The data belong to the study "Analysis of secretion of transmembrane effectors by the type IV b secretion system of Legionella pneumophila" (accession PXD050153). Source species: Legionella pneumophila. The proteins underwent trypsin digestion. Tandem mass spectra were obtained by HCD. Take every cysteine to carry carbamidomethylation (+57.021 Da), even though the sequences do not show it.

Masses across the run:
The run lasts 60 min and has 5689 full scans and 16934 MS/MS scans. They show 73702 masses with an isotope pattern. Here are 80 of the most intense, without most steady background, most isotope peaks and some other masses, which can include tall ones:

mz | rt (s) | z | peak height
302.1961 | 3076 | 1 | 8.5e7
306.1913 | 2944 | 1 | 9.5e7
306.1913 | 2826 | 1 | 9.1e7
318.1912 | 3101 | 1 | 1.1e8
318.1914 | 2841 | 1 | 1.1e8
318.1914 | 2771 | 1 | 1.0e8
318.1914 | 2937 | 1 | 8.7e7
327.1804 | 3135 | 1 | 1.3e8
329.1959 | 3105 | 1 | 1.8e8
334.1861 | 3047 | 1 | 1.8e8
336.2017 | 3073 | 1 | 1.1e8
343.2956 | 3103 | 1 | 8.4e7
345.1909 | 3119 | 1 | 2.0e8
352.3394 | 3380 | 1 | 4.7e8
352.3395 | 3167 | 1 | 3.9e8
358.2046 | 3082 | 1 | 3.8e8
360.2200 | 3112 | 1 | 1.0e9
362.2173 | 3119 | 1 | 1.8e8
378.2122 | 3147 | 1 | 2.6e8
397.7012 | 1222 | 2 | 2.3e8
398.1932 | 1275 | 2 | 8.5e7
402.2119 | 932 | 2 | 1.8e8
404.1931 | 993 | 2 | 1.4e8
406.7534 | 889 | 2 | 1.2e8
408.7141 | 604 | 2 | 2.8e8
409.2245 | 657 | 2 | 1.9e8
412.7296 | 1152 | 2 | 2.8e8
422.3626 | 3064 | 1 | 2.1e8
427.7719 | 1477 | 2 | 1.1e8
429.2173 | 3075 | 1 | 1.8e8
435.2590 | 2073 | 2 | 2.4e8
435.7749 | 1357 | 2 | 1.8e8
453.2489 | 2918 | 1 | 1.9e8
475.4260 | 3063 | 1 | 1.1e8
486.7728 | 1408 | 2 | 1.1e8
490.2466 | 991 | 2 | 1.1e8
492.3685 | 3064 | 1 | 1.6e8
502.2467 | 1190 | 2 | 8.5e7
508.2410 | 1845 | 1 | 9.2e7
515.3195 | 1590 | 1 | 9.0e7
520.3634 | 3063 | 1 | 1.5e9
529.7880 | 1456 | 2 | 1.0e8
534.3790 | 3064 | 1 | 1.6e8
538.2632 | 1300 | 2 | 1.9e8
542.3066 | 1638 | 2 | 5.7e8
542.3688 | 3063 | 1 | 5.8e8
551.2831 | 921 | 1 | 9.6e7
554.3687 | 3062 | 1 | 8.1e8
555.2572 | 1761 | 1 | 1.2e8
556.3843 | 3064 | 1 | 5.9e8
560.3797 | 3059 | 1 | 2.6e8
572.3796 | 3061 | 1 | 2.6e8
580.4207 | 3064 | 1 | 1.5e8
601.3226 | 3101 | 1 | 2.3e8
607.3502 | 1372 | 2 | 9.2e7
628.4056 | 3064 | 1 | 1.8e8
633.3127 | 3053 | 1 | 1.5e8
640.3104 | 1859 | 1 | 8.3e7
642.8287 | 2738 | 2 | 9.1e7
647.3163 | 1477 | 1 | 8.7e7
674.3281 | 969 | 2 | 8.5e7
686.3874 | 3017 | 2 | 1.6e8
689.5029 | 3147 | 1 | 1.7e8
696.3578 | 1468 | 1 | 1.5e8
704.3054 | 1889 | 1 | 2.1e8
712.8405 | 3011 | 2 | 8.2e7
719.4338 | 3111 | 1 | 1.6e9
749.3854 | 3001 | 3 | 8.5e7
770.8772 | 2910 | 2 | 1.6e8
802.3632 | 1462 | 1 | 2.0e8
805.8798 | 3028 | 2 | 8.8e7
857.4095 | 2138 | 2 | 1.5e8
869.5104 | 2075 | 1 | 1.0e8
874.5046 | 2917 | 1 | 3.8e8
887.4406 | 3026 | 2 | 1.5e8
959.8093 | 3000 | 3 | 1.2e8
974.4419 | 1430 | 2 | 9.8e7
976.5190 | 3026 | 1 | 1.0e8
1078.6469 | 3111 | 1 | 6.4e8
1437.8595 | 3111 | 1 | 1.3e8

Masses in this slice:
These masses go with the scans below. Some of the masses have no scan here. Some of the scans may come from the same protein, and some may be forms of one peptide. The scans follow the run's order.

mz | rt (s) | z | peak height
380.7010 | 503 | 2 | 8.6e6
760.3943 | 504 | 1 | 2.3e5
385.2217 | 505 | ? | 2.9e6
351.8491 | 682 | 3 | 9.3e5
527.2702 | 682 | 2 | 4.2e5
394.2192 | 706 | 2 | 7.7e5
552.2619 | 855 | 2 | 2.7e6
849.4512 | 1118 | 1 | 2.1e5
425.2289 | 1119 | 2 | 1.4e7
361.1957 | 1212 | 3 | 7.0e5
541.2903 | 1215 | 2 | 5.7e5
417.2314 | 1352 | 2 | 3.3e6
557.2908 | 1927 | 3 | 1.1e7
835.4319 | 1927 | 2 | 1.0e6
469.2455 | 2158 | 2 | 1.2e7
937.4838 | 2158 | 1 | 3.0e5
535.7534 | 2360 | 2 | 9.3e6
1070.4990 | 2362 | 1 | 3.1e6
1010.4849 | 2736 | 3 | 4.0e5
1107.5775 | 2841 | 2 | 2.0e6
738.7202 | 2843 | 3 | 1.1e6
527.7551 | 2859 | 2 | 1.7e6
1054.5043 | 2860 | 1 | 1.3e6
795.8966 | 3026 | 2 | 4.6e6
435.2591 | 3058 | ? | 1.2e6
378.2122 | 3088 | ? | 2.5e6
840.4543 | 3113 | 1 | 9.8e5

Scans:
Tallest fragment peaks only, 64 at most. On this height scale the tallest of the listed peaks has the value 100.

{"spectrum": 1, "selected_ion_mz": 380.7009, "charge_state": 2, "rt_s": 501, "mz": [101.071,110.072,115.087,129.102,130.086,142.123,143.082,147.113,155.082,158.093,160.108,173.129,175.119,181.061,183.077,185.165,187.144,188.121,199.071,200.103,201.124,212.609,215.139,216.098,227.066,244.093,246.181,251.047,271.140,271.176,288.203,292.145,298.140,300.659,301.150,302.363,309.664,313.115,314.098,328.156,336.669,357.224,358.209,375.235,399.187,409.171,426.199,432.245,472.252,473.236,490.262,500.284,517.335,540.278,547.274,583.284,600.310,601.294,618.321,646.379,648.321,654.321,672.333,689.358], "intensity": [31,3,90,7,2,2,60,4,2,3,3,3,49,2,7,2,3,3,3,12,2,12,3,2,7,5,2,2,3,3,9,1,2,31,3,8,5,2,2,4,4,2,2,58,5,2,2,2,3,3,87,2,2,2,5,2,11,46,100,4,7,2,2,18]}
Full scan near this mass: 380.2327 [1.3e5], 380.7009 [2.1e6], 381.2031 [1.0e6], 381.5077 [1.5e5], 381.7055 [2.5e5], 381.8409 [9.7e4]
Matched peaks: 175.12 -> y1; 288.20 -> y2; 375.24 -> y3; 490.26 -> y4; 618.32 -> y5; 309.66 -> y5++; 689.36 -> y6; 143.08 -> b2; 271.14 -> b3; 158.09 -> y1-NH3; 271.18 -> y2-NH3; 357.22 -> y3-H2O; 358.21 -> y3-NH3; 472.25 -> y4-H2O; 473.24 -> y4-NH3; 600.31 -> y5-H2O; 601.29 -> y5-NH3; 300.66 -> y5-H2O++; 301.15 -> y5-NH3++; 672.33 -> y6-NH3; 336.67 -> y6-NH3++; 115.09 -> a2; 173.13 -> int SI-CO; 200.10 -> int AQ; 201.12 -> int SI; 216.10 -> int QD-CO; 244.09 -> int QD; 101.07 -> Q immonium
Hits:
1) AAQDSIR 0.99

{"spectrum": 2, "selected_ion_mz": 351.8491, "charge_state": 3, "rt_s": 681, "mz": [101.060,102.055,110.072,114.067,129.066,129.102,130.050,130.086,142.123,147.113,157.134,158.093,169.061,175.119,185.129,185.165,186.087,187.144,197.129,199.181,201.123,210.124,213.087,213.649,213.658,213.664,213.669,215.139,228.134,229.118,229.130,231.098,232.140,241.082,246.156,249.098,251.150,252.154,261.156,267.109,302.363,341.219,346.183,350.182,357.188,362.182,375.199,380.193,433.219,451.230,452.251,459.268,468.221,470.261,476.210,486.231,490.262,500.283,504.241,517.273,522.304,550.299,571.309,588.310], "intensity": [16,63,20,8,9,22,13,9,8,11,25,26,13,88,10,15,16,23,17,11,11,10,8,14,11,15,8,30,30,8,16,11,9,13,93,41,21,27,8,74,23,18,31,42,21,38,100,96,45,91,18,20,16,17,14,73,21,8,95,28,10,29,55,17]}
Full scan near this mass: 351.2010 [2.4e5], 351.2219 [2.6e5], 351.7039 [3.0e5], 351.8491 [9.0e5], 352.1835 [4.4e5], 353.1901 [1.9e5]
Matched peaks: 175.12 -> y1; 246.16 -> y2; 375.20 -> y3; 504.24 -> y4; 267.11 -> b2; 380.19 -> b3; 451.23 -> b4; 550.30 -> b5; 158.09 -> y1-NH3; 229.13 -> y2-NH3; 357.19 -> y3-H2O; 486.23 -> y4-H2O; 249.10 -> b2-H2O; 362.18 -> b3-H2O; 433.22 -> b4-H2O; 102.06 -> a1; 522.30 -> a5; 157.13 -> int IA-CO; 185.13 -> int IA; 201.12 -> int VE-CO; 229.12 -> int VE; 251.15 -> int HI; 110.07 -> H immonium
Hits:
1) EHIAVEEAR 0.99

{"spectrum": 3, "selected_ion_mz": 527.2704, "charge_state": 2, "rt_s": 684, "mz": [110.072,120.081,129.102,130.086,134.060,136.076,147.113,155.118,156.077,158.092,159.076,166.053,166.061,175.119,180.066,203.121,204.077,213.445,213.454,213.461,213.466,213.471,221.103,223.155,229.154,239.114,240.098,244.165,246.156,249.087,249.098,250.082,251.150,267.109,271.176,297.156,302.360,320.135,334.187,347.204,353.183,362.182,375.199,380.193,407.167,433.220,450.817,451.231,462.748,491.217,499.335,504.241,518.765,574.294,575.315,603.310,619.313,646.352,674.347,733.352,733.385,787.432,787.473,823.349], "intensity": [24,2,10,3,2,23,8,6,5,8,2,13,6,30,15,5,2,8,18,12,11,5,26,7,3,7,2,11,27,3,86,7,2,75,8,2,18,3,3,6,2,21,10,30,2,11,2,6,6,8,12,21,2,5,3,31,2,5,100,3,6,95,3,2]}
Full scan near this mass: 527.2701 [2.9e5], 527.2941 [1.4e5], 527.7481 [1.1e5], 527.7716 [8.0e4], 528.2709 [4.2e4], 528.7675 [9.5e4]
Same neutral mass as scan 2, in a different charge state and at about the same time. The peaks in common include scan 2's b2, b3, b4, y1, y2, y3 and y4.
Matched peaks: 175.12 -> y1; 246.16 -> y2; 375.20 -> y3; 504.24 -> y4; 603.31 -> y5; 674.35 -> y6; 787.43 -> y7; 462.75 -> y8++; 267.11 -> b2; 380.19 -> b3; 451.23 -> b4; 158.09 -> y1-NH3; 249.10 -> b2-H2O; 362.18 -> b3-H2O; 433.22 -> b4-H2O; 239.11 -> a2; 223.16 -> int HI-CO; 251.15 -> int HI; 110.07 -> H immonium
Hits:
1) EHIAVEEAR 0.99

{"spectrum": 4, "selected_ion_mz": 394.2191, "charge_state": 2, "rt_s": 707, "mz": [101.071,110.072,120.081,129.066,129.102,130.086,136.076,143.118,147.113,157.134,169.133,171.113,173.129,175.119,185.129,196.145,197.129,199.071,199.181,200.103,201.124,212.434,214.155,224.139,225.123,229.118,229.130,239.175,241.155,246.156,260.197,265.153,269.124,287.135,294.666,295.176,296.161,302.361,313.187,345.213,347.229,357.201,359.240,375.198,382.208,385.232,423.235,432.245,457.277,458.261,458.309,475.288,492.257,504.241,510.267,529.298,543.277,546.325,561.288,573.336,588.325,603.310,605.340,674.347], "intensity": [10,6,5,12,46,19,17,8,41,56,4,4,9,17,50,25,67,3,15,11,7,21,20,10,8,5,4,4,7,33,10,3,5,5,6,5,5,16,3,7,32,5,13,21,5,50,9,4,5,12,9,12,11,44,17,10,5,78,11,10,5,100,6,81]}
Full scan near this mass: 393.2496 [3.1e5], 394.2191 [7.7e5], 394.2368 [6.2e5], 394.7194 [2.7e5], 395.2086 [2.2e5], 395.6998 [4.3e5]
Relative to scan 2, this peptide measures about 266.10 Da lighter. The peaks in common include that scan's y1, y2, y3 and y4. Moved by the same mass: scan 2's b4 to 185.13 (b2 here).
Matched peaks: 175.12 -> y1; 246.16 -> y2; 375.20 -> y3; 504.24 -> y4; 603.31 -> y5; 674.35 -> y6; 185.13 -> b2; 229.13 -> y2-NH3; 157.13 -> a2
Hits:
1) IAVEEAR 0.99

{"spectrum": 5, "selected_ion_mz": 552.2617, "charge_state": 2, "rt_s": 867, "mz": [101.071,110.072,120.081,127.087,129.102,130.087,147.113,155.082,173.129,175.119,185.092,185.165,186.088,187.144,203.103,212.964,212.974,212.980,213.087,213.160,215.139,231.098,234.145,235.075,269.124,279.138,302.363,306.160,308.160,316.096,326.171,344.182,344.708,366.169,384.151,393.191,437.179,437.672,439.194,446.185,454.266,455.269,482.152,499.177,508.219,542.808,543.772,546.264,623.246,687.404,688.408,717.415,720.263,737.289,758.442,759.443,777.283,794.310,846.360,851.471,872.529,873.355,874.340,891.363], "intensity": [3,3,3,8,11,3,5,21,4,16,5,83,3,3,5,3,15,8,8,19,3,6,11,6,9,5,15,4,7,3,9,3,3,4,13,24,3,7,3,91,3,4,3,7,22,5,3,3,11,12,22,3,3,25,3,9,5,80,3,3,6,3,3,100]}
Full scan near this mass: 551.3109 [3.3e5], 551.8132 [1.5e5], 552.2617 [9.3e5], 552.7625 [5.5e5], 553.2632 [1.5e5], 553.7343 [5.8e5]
Matched peaks: 175.12 -> y1; 306.16 -> y2; 393.19 -> y3; 508.22 -> y4; 623.25 -> y5; 737.29 -> y6; 794.31 -> y7; 891.36 -> y8; 446.19 -> y8++; 213.16 -> b2; 720.26 -> y6-NH3; 777.28 -> y7-NH3; 873.36 -> y8-H2O; 874.34 -> y8-NH3; 437.18 -> y8-H2O++; 437.67 -> y8-NH3++; 185.17 -> a2; 127.09 -> int PG-CO; 155.08 -> int PG; 269.12 -> int PGN; 384.15 -> int PGND; 499.18 -> int PGNDD
Hits:
1) VIPGNDDSMR 0.99

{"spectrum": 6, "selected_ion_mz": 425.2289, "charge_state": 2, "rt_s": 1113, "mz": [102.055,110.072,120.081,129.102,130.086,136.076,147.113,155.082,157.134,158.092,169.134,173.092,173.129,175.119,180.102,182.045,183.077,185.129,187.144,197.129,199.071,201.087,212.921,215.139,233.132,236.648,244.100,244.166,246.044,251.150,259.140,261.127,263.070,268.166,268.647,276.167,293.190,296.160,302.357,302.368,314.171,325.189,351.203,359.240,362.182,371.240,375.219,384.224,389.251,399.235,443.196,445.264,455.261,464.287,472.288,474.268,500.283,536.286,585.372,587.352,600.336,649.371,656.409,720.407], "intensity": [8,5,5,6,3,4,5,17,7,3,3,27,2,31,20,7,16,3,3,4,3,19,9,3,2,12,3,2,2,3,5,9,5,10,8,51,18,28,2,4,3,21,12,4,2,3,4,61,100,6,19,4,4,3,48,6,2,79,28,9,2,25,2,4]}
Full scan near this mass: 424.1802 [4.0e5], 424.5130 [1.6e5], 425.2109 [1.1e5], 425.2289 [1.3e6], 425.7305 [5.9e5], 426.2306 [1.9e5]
Matched peaks: 175.12 -> y1; 276.17 -> y2; 389.25 -> y3; 536.29 -> y4; 268.65 -> y4++; 649.37 -> y5; 325.19 -> y5++; 720.41 -> y6; 201.09 -> b2; 314.17 -> b3; 158.09 -> y1-NH3; 259.14 -> y2-NH3; 371.24 -> y3-H2O; 472.29 -> y4-CH4SO; 236.65 -> y4-CH4SO++; 585.37 -> y5-CH4SO; 293.19 -> y5-CH4SO++; 656.41 -> y6-CH4SO; 183.08 -> b2-H2O; 296.16 -> b3-H2O; 443.20 -> b4-H2O; 102.06 -> a1; 173.09 -> a2; 157.13 -> int AL-CO; 185.13 -> int AL; 187.14 -> int LT-CO; 197.13 -> int LT-H2O; 215.14 -> int LT; 233.13 -> int LM[Oxidation]-CO; 261.13 -> int LM[Oxidation]
Hits:
1) EALM[Oxidation]LTR 0.99

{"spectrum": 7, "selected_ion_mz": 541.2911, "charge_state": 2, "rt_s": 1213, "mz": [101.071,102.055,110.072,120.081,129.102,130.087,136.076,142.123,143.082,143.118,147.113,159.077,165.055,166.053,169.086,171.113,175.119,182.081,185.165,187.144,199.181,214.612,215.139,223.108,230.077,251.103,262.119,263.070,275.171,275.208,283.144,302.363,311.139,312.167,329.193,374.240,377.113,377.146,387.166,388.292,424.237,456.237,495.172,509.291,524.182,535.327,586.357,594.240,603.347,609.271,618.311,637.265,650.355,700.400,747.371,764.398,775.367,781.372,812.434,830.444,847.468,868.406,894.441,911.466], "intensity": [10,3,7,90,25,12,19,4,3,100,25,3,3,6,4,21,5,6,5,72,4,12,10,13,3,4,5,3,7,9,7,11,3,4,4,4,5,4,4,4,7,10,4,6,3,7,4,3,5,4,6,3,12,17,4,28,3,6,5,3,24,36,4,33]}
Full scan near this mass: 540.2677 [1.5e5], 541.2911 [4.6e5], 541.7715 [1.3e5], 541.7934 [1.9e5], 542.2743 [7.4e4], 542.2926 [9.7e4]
Matched peaks: 147.11 -> y1; 275.21 -> y2; 388.29 -> y3; 535.33 -> y4; 650.36 -> y5; 764.40 -> y6; 911.47 -> y7; 456.24 -> y7++; 171.11 -> b2; 129.10 -> y1-H2O; 130.09 -> y1-NH3; 586.36 -> y5-CH4SO; 700.40 -> y6-CH4SO; 747.37 -> y6-NH3; 847.47 -> y7-CH4SO; 894.44 -> y7-NH3; 424.24 -> y7-CH4SO++; 143.12 -> a2; 509.29 -> precursor-CH4SO++; 230.08 -> int ND; 262.12 -> int FN; 263.07 -> int DM[Oxidation]; 377.11 -> int NDM[Oxidation]; 377.15 -> int FND; 524.18 -> int FNDM[Oxidation]; 120.08 -> F immonium
Hits:
1) GLFNDM[Oxidation]IKK 0.99

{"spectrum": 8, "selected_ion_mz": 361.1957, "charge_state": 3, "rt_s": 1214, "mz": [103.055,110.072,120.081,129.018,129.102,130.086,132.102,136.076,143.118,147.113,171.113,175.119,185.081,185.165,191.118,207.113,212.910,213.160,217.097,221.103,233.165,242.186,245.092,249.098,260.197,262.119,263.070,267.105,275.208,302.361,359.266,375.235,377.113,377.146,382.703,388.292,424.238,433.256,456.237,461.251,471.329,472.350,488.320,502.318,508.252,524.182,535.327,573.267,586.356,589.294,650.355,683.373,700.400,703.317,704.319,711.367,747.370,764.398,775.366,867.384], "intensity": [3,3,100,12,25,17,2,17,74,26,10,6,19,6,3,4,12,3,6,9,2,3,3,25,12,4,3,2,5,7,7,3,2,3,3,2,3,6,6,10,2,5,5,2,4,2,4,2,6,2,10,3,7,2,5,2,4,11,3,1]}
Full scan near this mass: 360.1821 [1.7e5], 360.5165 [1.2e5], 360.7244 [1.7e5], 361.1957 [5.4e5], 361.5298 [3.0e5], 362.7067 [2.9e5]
The same neutral mass as scan 7, at another charge and at about the same time. The peaks in common include scan 7's b2, y1, y2, y3, y4, y5, y6 and y7++.
Matched peaks: 147.11 -> y1; 275.21 -> y2; 388.29 -> y3; 535.33 -> y4; 650.36 -> y5; 764.40 -> y6; 382.70 -> y6++; 456.24 -> y7++; 171.11 -> b2; 129.10 -> y1-H2O; 130.09 -> y1-NH3; 471.33 -> y4-CH4SO; 586.36 -> y5-CH4SO; 700.40 -> y6-CH4SO; 747.37 -> y6-NH3; 424.24 -> y7-CH4SO++; 143.12 -> a2; 242.19 -> int IK; 262.12 -> int FN; 263.07 -> int DM[Oxidation]; 377.11 -> int NDM[Oxidation]; 377.15 -> int FND; 524.18 -> int FNDM[Oxidation]; 120.08 -> F immonium
Hits:
1) GLFNDM[Oxidation]IKK 0.99

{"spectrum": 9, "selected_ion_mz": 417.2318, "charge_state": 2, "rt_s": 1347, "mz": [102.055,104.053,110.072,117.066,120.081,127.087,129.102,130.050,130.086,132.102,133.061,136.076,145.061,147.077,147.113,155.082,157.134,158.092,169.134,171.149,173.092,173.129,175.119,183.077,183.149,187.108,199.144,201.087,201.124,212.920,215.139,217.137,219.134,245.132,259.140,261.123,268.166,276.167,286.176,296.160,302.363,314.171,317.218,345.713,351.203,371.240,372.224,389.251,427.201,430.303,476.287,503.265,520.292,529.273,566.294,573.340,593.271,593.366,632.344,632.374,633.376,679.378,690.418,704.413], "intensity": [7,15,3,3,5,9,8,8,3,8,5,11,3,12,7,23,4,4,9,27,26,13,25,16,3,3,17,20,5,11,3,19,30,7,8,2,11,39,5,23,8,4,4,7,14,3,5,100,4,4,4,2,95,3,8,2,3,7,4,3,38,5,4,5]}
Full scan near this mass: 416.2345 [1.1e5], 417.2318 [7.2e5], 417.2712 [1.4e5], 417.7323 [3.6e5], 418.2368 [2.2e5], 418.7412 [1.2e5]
Compared with scan 6, this peptide measures about 15.99 Da lighter. The peaks in common include scan 6's b2, b3, y1, y2 and y3. Moved by the same mass: that scan's y4 to 520.29, y5 to 633.38, y6 to 704.41.
Matched peaks: 175.12 -> y1; 276.17 -> y2; 389.25 -> y3; 520.29 -> y4; 633.38 -> y5; 704.41 -> y6; 201.09 -> b2; 314.17 -> b3; 158.09 -> y1-NH3; 259.14 -> y2-NH3; 371.24 -> y3-H2O; 372.22 -> y3-NH3; 503.27 -> y4-NH3; 183.08 -> b2-H2O; 296.16 -> b3-H2O; 427.20 -> b4-H2O; 102.06 -> a1; 173.09 -> a2; 286.18 -> a3; 215.14 -> int LT; 217.14 -> int LM-CO; 245.13 -> int LM; 104.05 -> M immonium
Hits:
1) EALMLTR 0.99

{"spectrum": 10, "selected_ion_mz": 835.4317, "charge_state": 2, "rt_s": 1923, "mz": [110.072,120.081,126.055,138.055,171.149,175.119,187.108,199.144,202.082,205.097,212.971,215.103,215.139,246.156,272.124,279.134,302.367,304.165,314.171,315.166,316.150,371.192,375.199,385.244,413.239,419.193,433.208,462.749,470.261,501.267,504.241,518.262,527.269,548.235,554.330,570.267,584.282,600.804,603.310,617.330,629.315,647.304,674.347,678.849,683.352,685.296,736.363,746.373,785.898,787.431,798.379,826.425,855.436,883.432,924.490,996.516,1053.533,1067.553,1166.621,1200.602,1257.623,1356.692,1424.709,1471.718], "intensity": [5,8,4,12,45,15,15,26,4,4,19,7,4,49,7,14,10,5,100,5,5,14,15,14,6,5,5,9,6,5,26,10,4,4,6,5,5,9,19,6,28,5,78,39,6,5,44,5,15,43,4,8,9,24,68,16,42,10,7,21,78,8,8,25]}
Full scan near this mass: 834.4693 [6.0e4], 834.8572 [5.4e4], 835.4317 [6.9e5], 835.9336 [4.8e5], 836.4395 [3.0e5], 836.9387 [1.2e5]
Relative to scan 3, this peptide measures about 616.32 Da heavier. Shared peaks include that scan's y1, y2, y3, y4, y5, y6, y7 and y8++. Shifted by that mass: that scan's b2 to 883.43 (b8 here), b3 to 996.52 (b9 here), b4 to 1067.55 (b10 here).
Matched peaks: 175.12 -> y1; 246.16 -> y2; 375.20 -> y3; 504.24 -> y4; 603.31 -> y5; 674.35 -> y6; 787.43 -> y7; 924.49 -> y8; 462.75 -> y8++; 1053.53 -> y9; 527.27 -> y9++; 1200.60 -> y10; 600.80 -> y10++; 1257.62 -> y11; 629.32 -> y11++; 1356.69 -> y12; 678.85 -> y12++; 1471.72 -> y13; 736.36 -> y13++; 785.90 -> y14++; 199.14 -> b2; 314.17 -> b3; 413.24 -> b4; 470.26 -> b5; 617.33 -> b6; 746.37 -> b7; 883.43 -> b8; 996.52 -> b9; 1067.55 -> b10; 1166.62 -> b11; 1424.71 -> b13; 518.26 -> y9-H2O++; 171.15 -> a2; 385.24 -> a4; 855.44 -> a8; 826.43 -> precursor-H2O++; 187.11 -> int VD-CO; 205.10 -> int GF; 215.10 -> int VD; 272.12 -> int DVG; 304.17 -> int VGF; 371.19 -> int VDVG; 419.19 -> int DVGF; 433.21 -> int VGFE; 110.07 -> H immonium; 120.08 -> F immonium
Hits:
1) VVDVGFEHIAVEEAR 0.99

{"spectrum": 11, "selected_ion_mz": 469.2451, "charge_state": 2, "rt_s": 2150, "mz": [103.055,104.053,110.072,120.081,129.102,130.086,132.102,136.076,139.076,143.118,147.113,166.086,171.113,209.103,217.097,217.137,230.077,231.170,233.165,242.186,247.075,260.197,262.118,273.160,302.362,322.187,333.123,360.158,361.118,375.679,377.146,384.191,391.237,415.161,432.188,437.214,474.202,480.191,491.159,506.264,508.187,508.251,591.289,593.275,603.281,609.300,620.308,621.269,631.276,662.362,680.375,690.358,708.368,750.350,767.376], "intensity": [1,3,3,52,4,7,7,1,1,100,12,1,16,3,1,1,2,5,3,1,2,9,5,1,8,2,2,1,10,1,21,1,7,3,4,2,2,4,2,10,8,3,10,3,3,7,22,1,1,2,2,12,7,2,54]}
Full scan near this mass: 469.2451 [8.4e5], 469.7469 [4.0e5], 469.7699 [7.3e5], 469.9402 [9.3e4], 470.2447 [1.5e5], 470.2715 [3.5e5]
Against scan 8, the neutral mass is about 144.09 Da lighter. Recurring here: that scan's b2 and y1. Moved by the same mass, divided by the ion's charge: that scan's y4 to 391.24 (y3 here), y5 to 506.26 (y4 here), y6 to 620.31 (y5 here), y7++ to 384.19 (y6++ here).
Matched peaks: 147.11 -> y1; 260.20 -> y2; 391.24 -> y3; 506.26 -> y4; 620.31 -> y5; 767.38 -> y6; 384.19 -> y6++; 171.11 -> b2; 129.10 -> y1-H2O; 130.09 -> y1-NH3; 242.19 -> y2-H2O; 603.28 -> y5-NH3; 750.35 -> y6-NH3; 375.68 -> y6-NH3++; 143.12 -> a2; 230.08 -> int ND; 247.08 -> int DM; 262.12 -> int FN; 360.16 -> int DMI; 361.12 -> int NDM; 377.15 -> int FND; 474.20 -> int NDMI; 508.19 -> int FNDM; 104.05 -> M immonium; 120.08 -> F immonium
Hits:
1) GLFNDMIK 0.99

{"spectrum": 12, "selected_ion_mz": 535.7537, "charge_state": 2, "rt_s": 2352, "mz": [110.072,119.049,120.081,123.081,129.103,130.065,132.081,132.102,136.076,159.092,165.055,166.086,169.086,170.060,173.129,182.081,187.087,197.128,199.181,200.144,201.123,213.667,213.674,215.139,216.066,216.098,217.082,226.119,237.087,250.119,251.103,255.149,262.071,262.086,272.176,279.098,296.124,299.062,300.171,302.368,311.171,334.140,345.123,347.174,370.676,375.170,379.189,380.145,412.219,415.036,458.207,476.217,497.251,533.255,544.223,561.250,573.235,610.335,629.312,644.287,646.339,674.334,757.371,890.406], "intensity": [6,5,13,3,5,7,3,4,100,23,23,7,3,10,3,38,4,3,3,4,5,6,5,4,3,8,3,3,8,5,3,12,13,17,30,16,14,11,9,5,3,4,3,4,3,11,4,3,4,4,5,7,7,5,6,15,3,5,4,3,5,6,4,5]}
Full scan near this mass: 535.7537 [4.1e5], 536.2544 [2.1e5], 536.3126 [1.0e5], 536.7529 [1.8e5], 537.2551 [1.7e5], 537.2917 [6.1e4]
Matched peaks: 182.08 -> y1; 296.12 -> y2; 300.17 -> b2; 561.25 -> b5; 674.33 -> b6; 279.10 -> y2-NH3; 380.15 -> y3-NH3; 497.25 -> b5-CH4SO; 610.34 -> b6-CH4SO; 757.37 -> b7-H2O; 272.18 -> a2; 533.26 -> a5; 646.34 -> a6; 197.13 -> int LT-H2O; 215.14 -> int LT; 216.10 -> int TN; 262.09 -> int GGM[Oxidation]; 375.17 -> int LGGM[Oxidation]; 476.22 -> int M[Oxidation]LTN; 136.08 -> Y immonium; 159.09 -> W immonium
Hits:
1) WLGGM[Oxidation]LTNY 0.99

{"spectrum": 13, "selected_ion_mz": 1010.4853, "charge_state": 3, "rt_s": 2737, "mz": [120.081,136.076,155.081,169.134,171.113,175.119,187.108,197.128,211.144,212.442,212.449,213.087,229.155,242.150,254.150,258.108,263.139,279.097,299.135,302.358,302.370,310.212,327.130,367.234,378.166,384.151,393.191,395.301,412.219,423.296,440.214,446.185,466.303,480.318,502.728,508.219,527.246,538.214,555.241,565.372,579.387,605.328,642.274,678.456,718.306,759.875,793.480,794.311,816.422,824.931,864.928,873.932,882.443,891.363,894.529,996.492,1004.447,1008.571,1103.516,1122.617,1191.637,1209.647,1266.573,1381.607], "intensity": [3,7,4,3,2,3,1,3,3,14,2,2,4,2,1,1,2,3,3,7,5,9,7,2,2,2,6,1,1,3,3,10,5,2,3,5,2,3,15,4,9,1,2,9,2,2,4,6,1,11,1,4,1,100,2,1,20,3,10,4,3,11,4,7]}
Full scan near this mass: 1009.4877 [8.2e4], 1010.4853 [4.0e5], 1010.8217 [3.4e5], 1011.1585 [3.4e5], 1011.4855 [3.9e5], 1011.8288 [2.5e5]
Relative to scan 5, the neutral mass is about 1925.93 Da heavier. The peaks in common include that scan's y1, y3, y4, y7, y8 and y8++.
Matched peaks: 175.12 -> y1; 393.19 -> y3; 508.22 -> y4; 794.31 -> y7; 891.36 -> y8; 446.19 -> y8++; 1004.45 -> y9; 502.73 -> y9++; 1103.52 -> y10; 1266.57 -> y11; 1381.61 -> y12; 211.14 -> b2; 310.21 -> b3; 423.30 -> b4; 480.32 -> b5; 579.39 -> b6; 678.46 -> b7; 793.48 -> b8; 894.53 -> b9; 1008.57 -> b10; 1122.62 -> b11; 1209.65 -> b12; 1191.64 -> b12-H2O; 395.30 -> a4; 155.08 -> int PG; 169.13 -> int PV-CO; 171.11 -> int IG; 197.13 -> int PV; 213.09 -> int PD; 263.14 -> int YV; 279.10 -> int DY; 299.14 -> int NSP; 327.13 -> int PDN; 367.23 -> int PVIG; 378.17 -> int DYV; 384.15 -> int PGND; 440.21 -> int PDNI; 466.30 -> int PVIGV; 555.24 -> int PDNID; 565.37 -> int PVIGVV; 718.31 -> int PDNIDY; 136.08 -> Y immonium
Hits:
1) IPVIGVVDTNNSPDNIDYVIPGNDDSMR 0.90

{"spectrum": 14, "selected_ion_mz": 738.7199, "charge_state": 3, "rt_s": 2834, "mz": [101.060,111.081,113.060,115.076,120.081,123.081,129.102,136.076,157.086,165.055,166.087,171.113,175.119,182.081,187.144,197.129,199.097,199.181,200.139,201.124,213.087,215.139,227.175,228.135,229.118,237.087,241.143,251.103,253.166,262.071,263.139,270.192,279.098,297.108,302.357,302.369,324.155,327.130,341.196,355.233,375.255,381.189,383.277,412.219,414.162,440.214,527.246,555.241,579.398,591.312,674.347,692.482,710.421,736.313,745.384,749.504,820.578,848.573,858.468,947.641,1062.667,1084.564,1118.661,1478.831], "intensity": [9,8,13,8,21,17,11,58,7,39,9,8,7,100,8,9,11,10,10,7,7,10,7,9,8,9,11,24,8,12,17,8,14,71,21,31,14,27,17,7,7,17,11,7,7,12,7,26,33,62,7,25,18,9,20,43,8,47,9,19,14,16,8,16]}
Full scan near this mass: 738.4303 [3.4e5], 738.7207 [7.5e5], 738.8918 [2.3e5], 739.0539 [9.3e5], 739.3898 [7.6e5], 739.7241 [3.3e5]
Matched peaks: 182.08 -> y1; 297.11 -> y2; 736.31 -> y6; 270.19 -> b2; 383.28 -> b3; 579.40 -> b5; 692.48 -> b6; 749.50 -> b7; 375.26 -> b7++; 848.57 -> b8; 947.64 -> b9; 1062.67 -> b10; 1478.83 -> b14; 279.10 -> y2-H2O; 253.17 -> b2-NH3; 820.58 -> a8; 171.11 -> int IG; 197.13 -> int PV; 200.14 -> int NI-CO; 201.12 -> int ID-CO; 213.09 -> int PD; 228.14 -> int NI; 229.12 -> int ID; 327.13 -> int PDN; 414.16 -> int NSPD; 440.21 -> int PDNI; 555.24 -> int PDNID; 136.08 -> Y immonium
Hits:
1) LRIPVIGVVDTNNSPDNIDY 0.99

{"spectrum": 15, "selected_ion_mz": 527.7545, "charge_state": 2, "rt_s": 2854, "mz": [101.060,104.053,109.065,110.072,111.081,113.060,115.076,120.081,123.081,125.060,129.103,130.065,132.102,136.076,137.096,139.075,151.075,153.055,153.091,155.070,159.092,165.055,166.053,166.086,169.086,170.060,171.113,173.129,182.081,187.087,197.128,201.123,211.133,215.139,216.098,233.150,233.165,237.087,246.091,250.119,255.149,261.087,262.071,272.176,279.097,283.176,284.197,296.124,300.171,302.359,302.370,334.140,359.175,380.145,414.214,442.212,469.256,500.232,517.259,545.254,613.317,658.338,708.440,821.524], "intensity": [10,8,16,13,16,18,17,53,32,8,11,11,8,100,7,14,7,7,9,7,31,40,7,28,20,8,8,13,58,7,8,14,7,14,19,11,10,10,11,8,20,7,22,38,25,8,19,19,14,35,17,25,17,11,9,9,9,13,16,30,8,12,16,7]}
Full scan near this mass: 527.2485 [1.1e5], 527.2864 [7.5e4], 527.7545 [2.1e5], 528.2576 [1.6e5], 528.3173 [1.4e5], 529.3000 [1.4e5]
Compared with scan 12, the neutral mass is about 16.00 Da lighter. The peaks in common include scan 12's b2, y1 and y2. Shifted by that mass: scan 12's b5 to 545.25, b6 to 658.34.
Matched peaks: 182.08 -> y1; 296.12 -> y2; 300.17 -> b2; 414.21 -> b4; 545.25 -> b5; 658.34 -> b6; 279.10 -> y2-NH3; 380.15 -> y3-NH3; 272.18 -> a2; 517.26 -> a5; 246.09 -> int GGM; 359.18 -> int LGGM; 104.05 -> M immonium; 136.08 -> Y immonium; 159.09 -> W immonium
Hits:
1) WLGGMLTNY 0.99

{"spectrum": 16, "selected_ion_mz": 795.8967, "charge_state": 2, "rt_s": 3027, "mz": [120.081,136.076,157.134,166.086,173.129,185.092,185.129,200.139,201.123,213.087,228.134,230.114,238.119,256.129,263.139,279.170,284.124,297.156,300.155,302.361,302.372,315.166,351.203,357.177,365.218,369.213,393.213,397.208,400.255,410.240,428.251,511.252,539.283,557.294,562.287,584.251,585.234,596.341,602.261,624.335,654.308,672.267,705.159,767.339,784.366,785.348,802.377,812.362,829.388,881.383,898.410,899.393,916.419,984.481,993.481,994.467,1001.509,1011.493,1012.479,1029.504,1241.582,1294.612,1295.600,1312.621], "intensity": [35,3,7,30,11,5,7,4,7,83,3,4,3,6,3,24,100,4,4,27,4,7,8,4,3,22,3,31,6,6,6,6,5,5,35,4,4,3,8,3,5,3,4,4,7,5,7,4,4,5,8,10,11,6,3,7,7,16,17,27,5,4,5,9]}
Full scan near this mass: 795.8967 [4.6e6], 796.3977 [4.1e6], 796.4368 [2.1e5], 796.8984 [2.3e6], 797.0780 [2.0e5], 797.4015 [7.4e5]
Matched peaks: 166.09 -> y1; 279.17 -> y2; 562.29 -> y5; 201.12 -> b2; 315.17 -> b4; 428.25 -> b5; 557.29 -> b6; 802.38 -> b8; 916.42 -> b10; 1029.50 -> b11; 1241.58 -> b13; 1312.62 -> b14; 297.16 -> b4-H2O; 410.24 -> b5-H2O; 539.28 -> b6-H2O; 654.31 -> b7-NH3; 784.37 -> b8-H2O; 785.35 -> b8-NH3; 898.41 -> b10-H2O; 899.39 -> b10-NH3; 1011.49 -> b11-H2O; 1012.48 -> b11-NH3; 1294.61 -> b14-H2O; 1295.60 -> b14-NH3; 173.13 -> a2; 400.26 -> a5; 1001.51 -> a11; 157.13 -> int AL-CO; 185.09 -> int PD-CO; 185.13 -> int AL; 213.09 -> int PD; 228.13 -> int LGG; 284.12 -> int PDA; 300.16 -> int GIE; 357.18 -> int IEN; 397.21 -> int LPDA; 120.08 -> F immonium
Hits:
1) SLGGIENMGGLPDALF 0.99

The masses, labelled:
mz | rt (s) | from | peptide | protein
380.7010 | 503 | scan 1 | AAQDSIR | rpsB
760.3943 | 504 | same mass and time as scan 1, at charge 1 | AAQDSIR | rpsB
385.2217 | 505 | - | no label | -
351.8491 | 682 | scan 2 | EHIAVEEAR | rpsB
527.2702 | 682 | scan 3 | EHIAVEEAR | rpsB
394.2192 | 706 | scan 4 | IAVEEAR | rpsB
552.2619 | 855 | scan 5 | VIPGNDDSMR | rpsB
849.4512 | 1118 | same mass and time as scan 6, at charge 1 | EALM[Oxidation]LTR | rpsB
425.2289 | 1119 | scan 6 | EALM[Oxidation]LTR | rpsB
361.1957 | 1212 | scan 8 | GLFNDM[Oxidation]IKK | rpsB
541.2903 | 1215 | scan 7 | GLFNDM[Oxidation]IKK | rpsB
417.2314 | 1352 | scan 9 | EALMLTR | rpsB
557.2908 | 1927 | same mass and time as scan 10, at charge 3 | VVDVGFEHIAVEEAR | rpsB
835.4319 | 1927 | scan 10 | VVDVGFEHIAVEEAR | rpsB
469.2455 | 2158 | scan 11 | GLFNDMIK | rpsB
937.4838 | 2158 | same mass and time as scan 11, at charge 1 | GLFNDMIK | rpsB
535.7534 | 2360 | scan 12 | WLGGM[Oxidation]LTNY | rpsB
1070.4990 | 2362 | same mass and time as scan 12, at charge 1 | WLGGM[Oxidation]LTNY | rpsB
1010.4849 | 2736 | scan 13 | IPVIGVVDTNNSPDNIDYVIPGNDDSMR | rpsB
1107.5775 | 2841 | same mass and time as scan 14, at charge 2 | LRIPVIGVVDTNNSPDNIDY | rpsB
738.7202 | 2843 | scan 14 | LRIPVIGVVDTNNSPDNIDY | rpsB
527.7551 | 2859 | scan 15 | WLGGMLTNY | rpsB
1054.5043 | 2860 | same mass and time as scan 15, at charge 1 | WLGGMLTNY | rpsB
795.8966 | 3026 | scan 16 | SLGGIENMGGLPDALF | rpsB
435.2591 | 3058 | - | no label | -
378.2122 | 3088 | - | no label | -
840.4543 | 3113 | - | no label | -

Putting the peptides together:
- Scans 1, 2, 3, 4, 5, 6, 7, 8, 9, 10, 11, 12, 13, 14, 15 and 16: 12 peptides of Small ribosomal subunit protein uS2 (rpsB, Q5ZUS8). These scans cover residues 75-81, 96-104, 124-139, 147-177 and 179-208 of its 254 residues.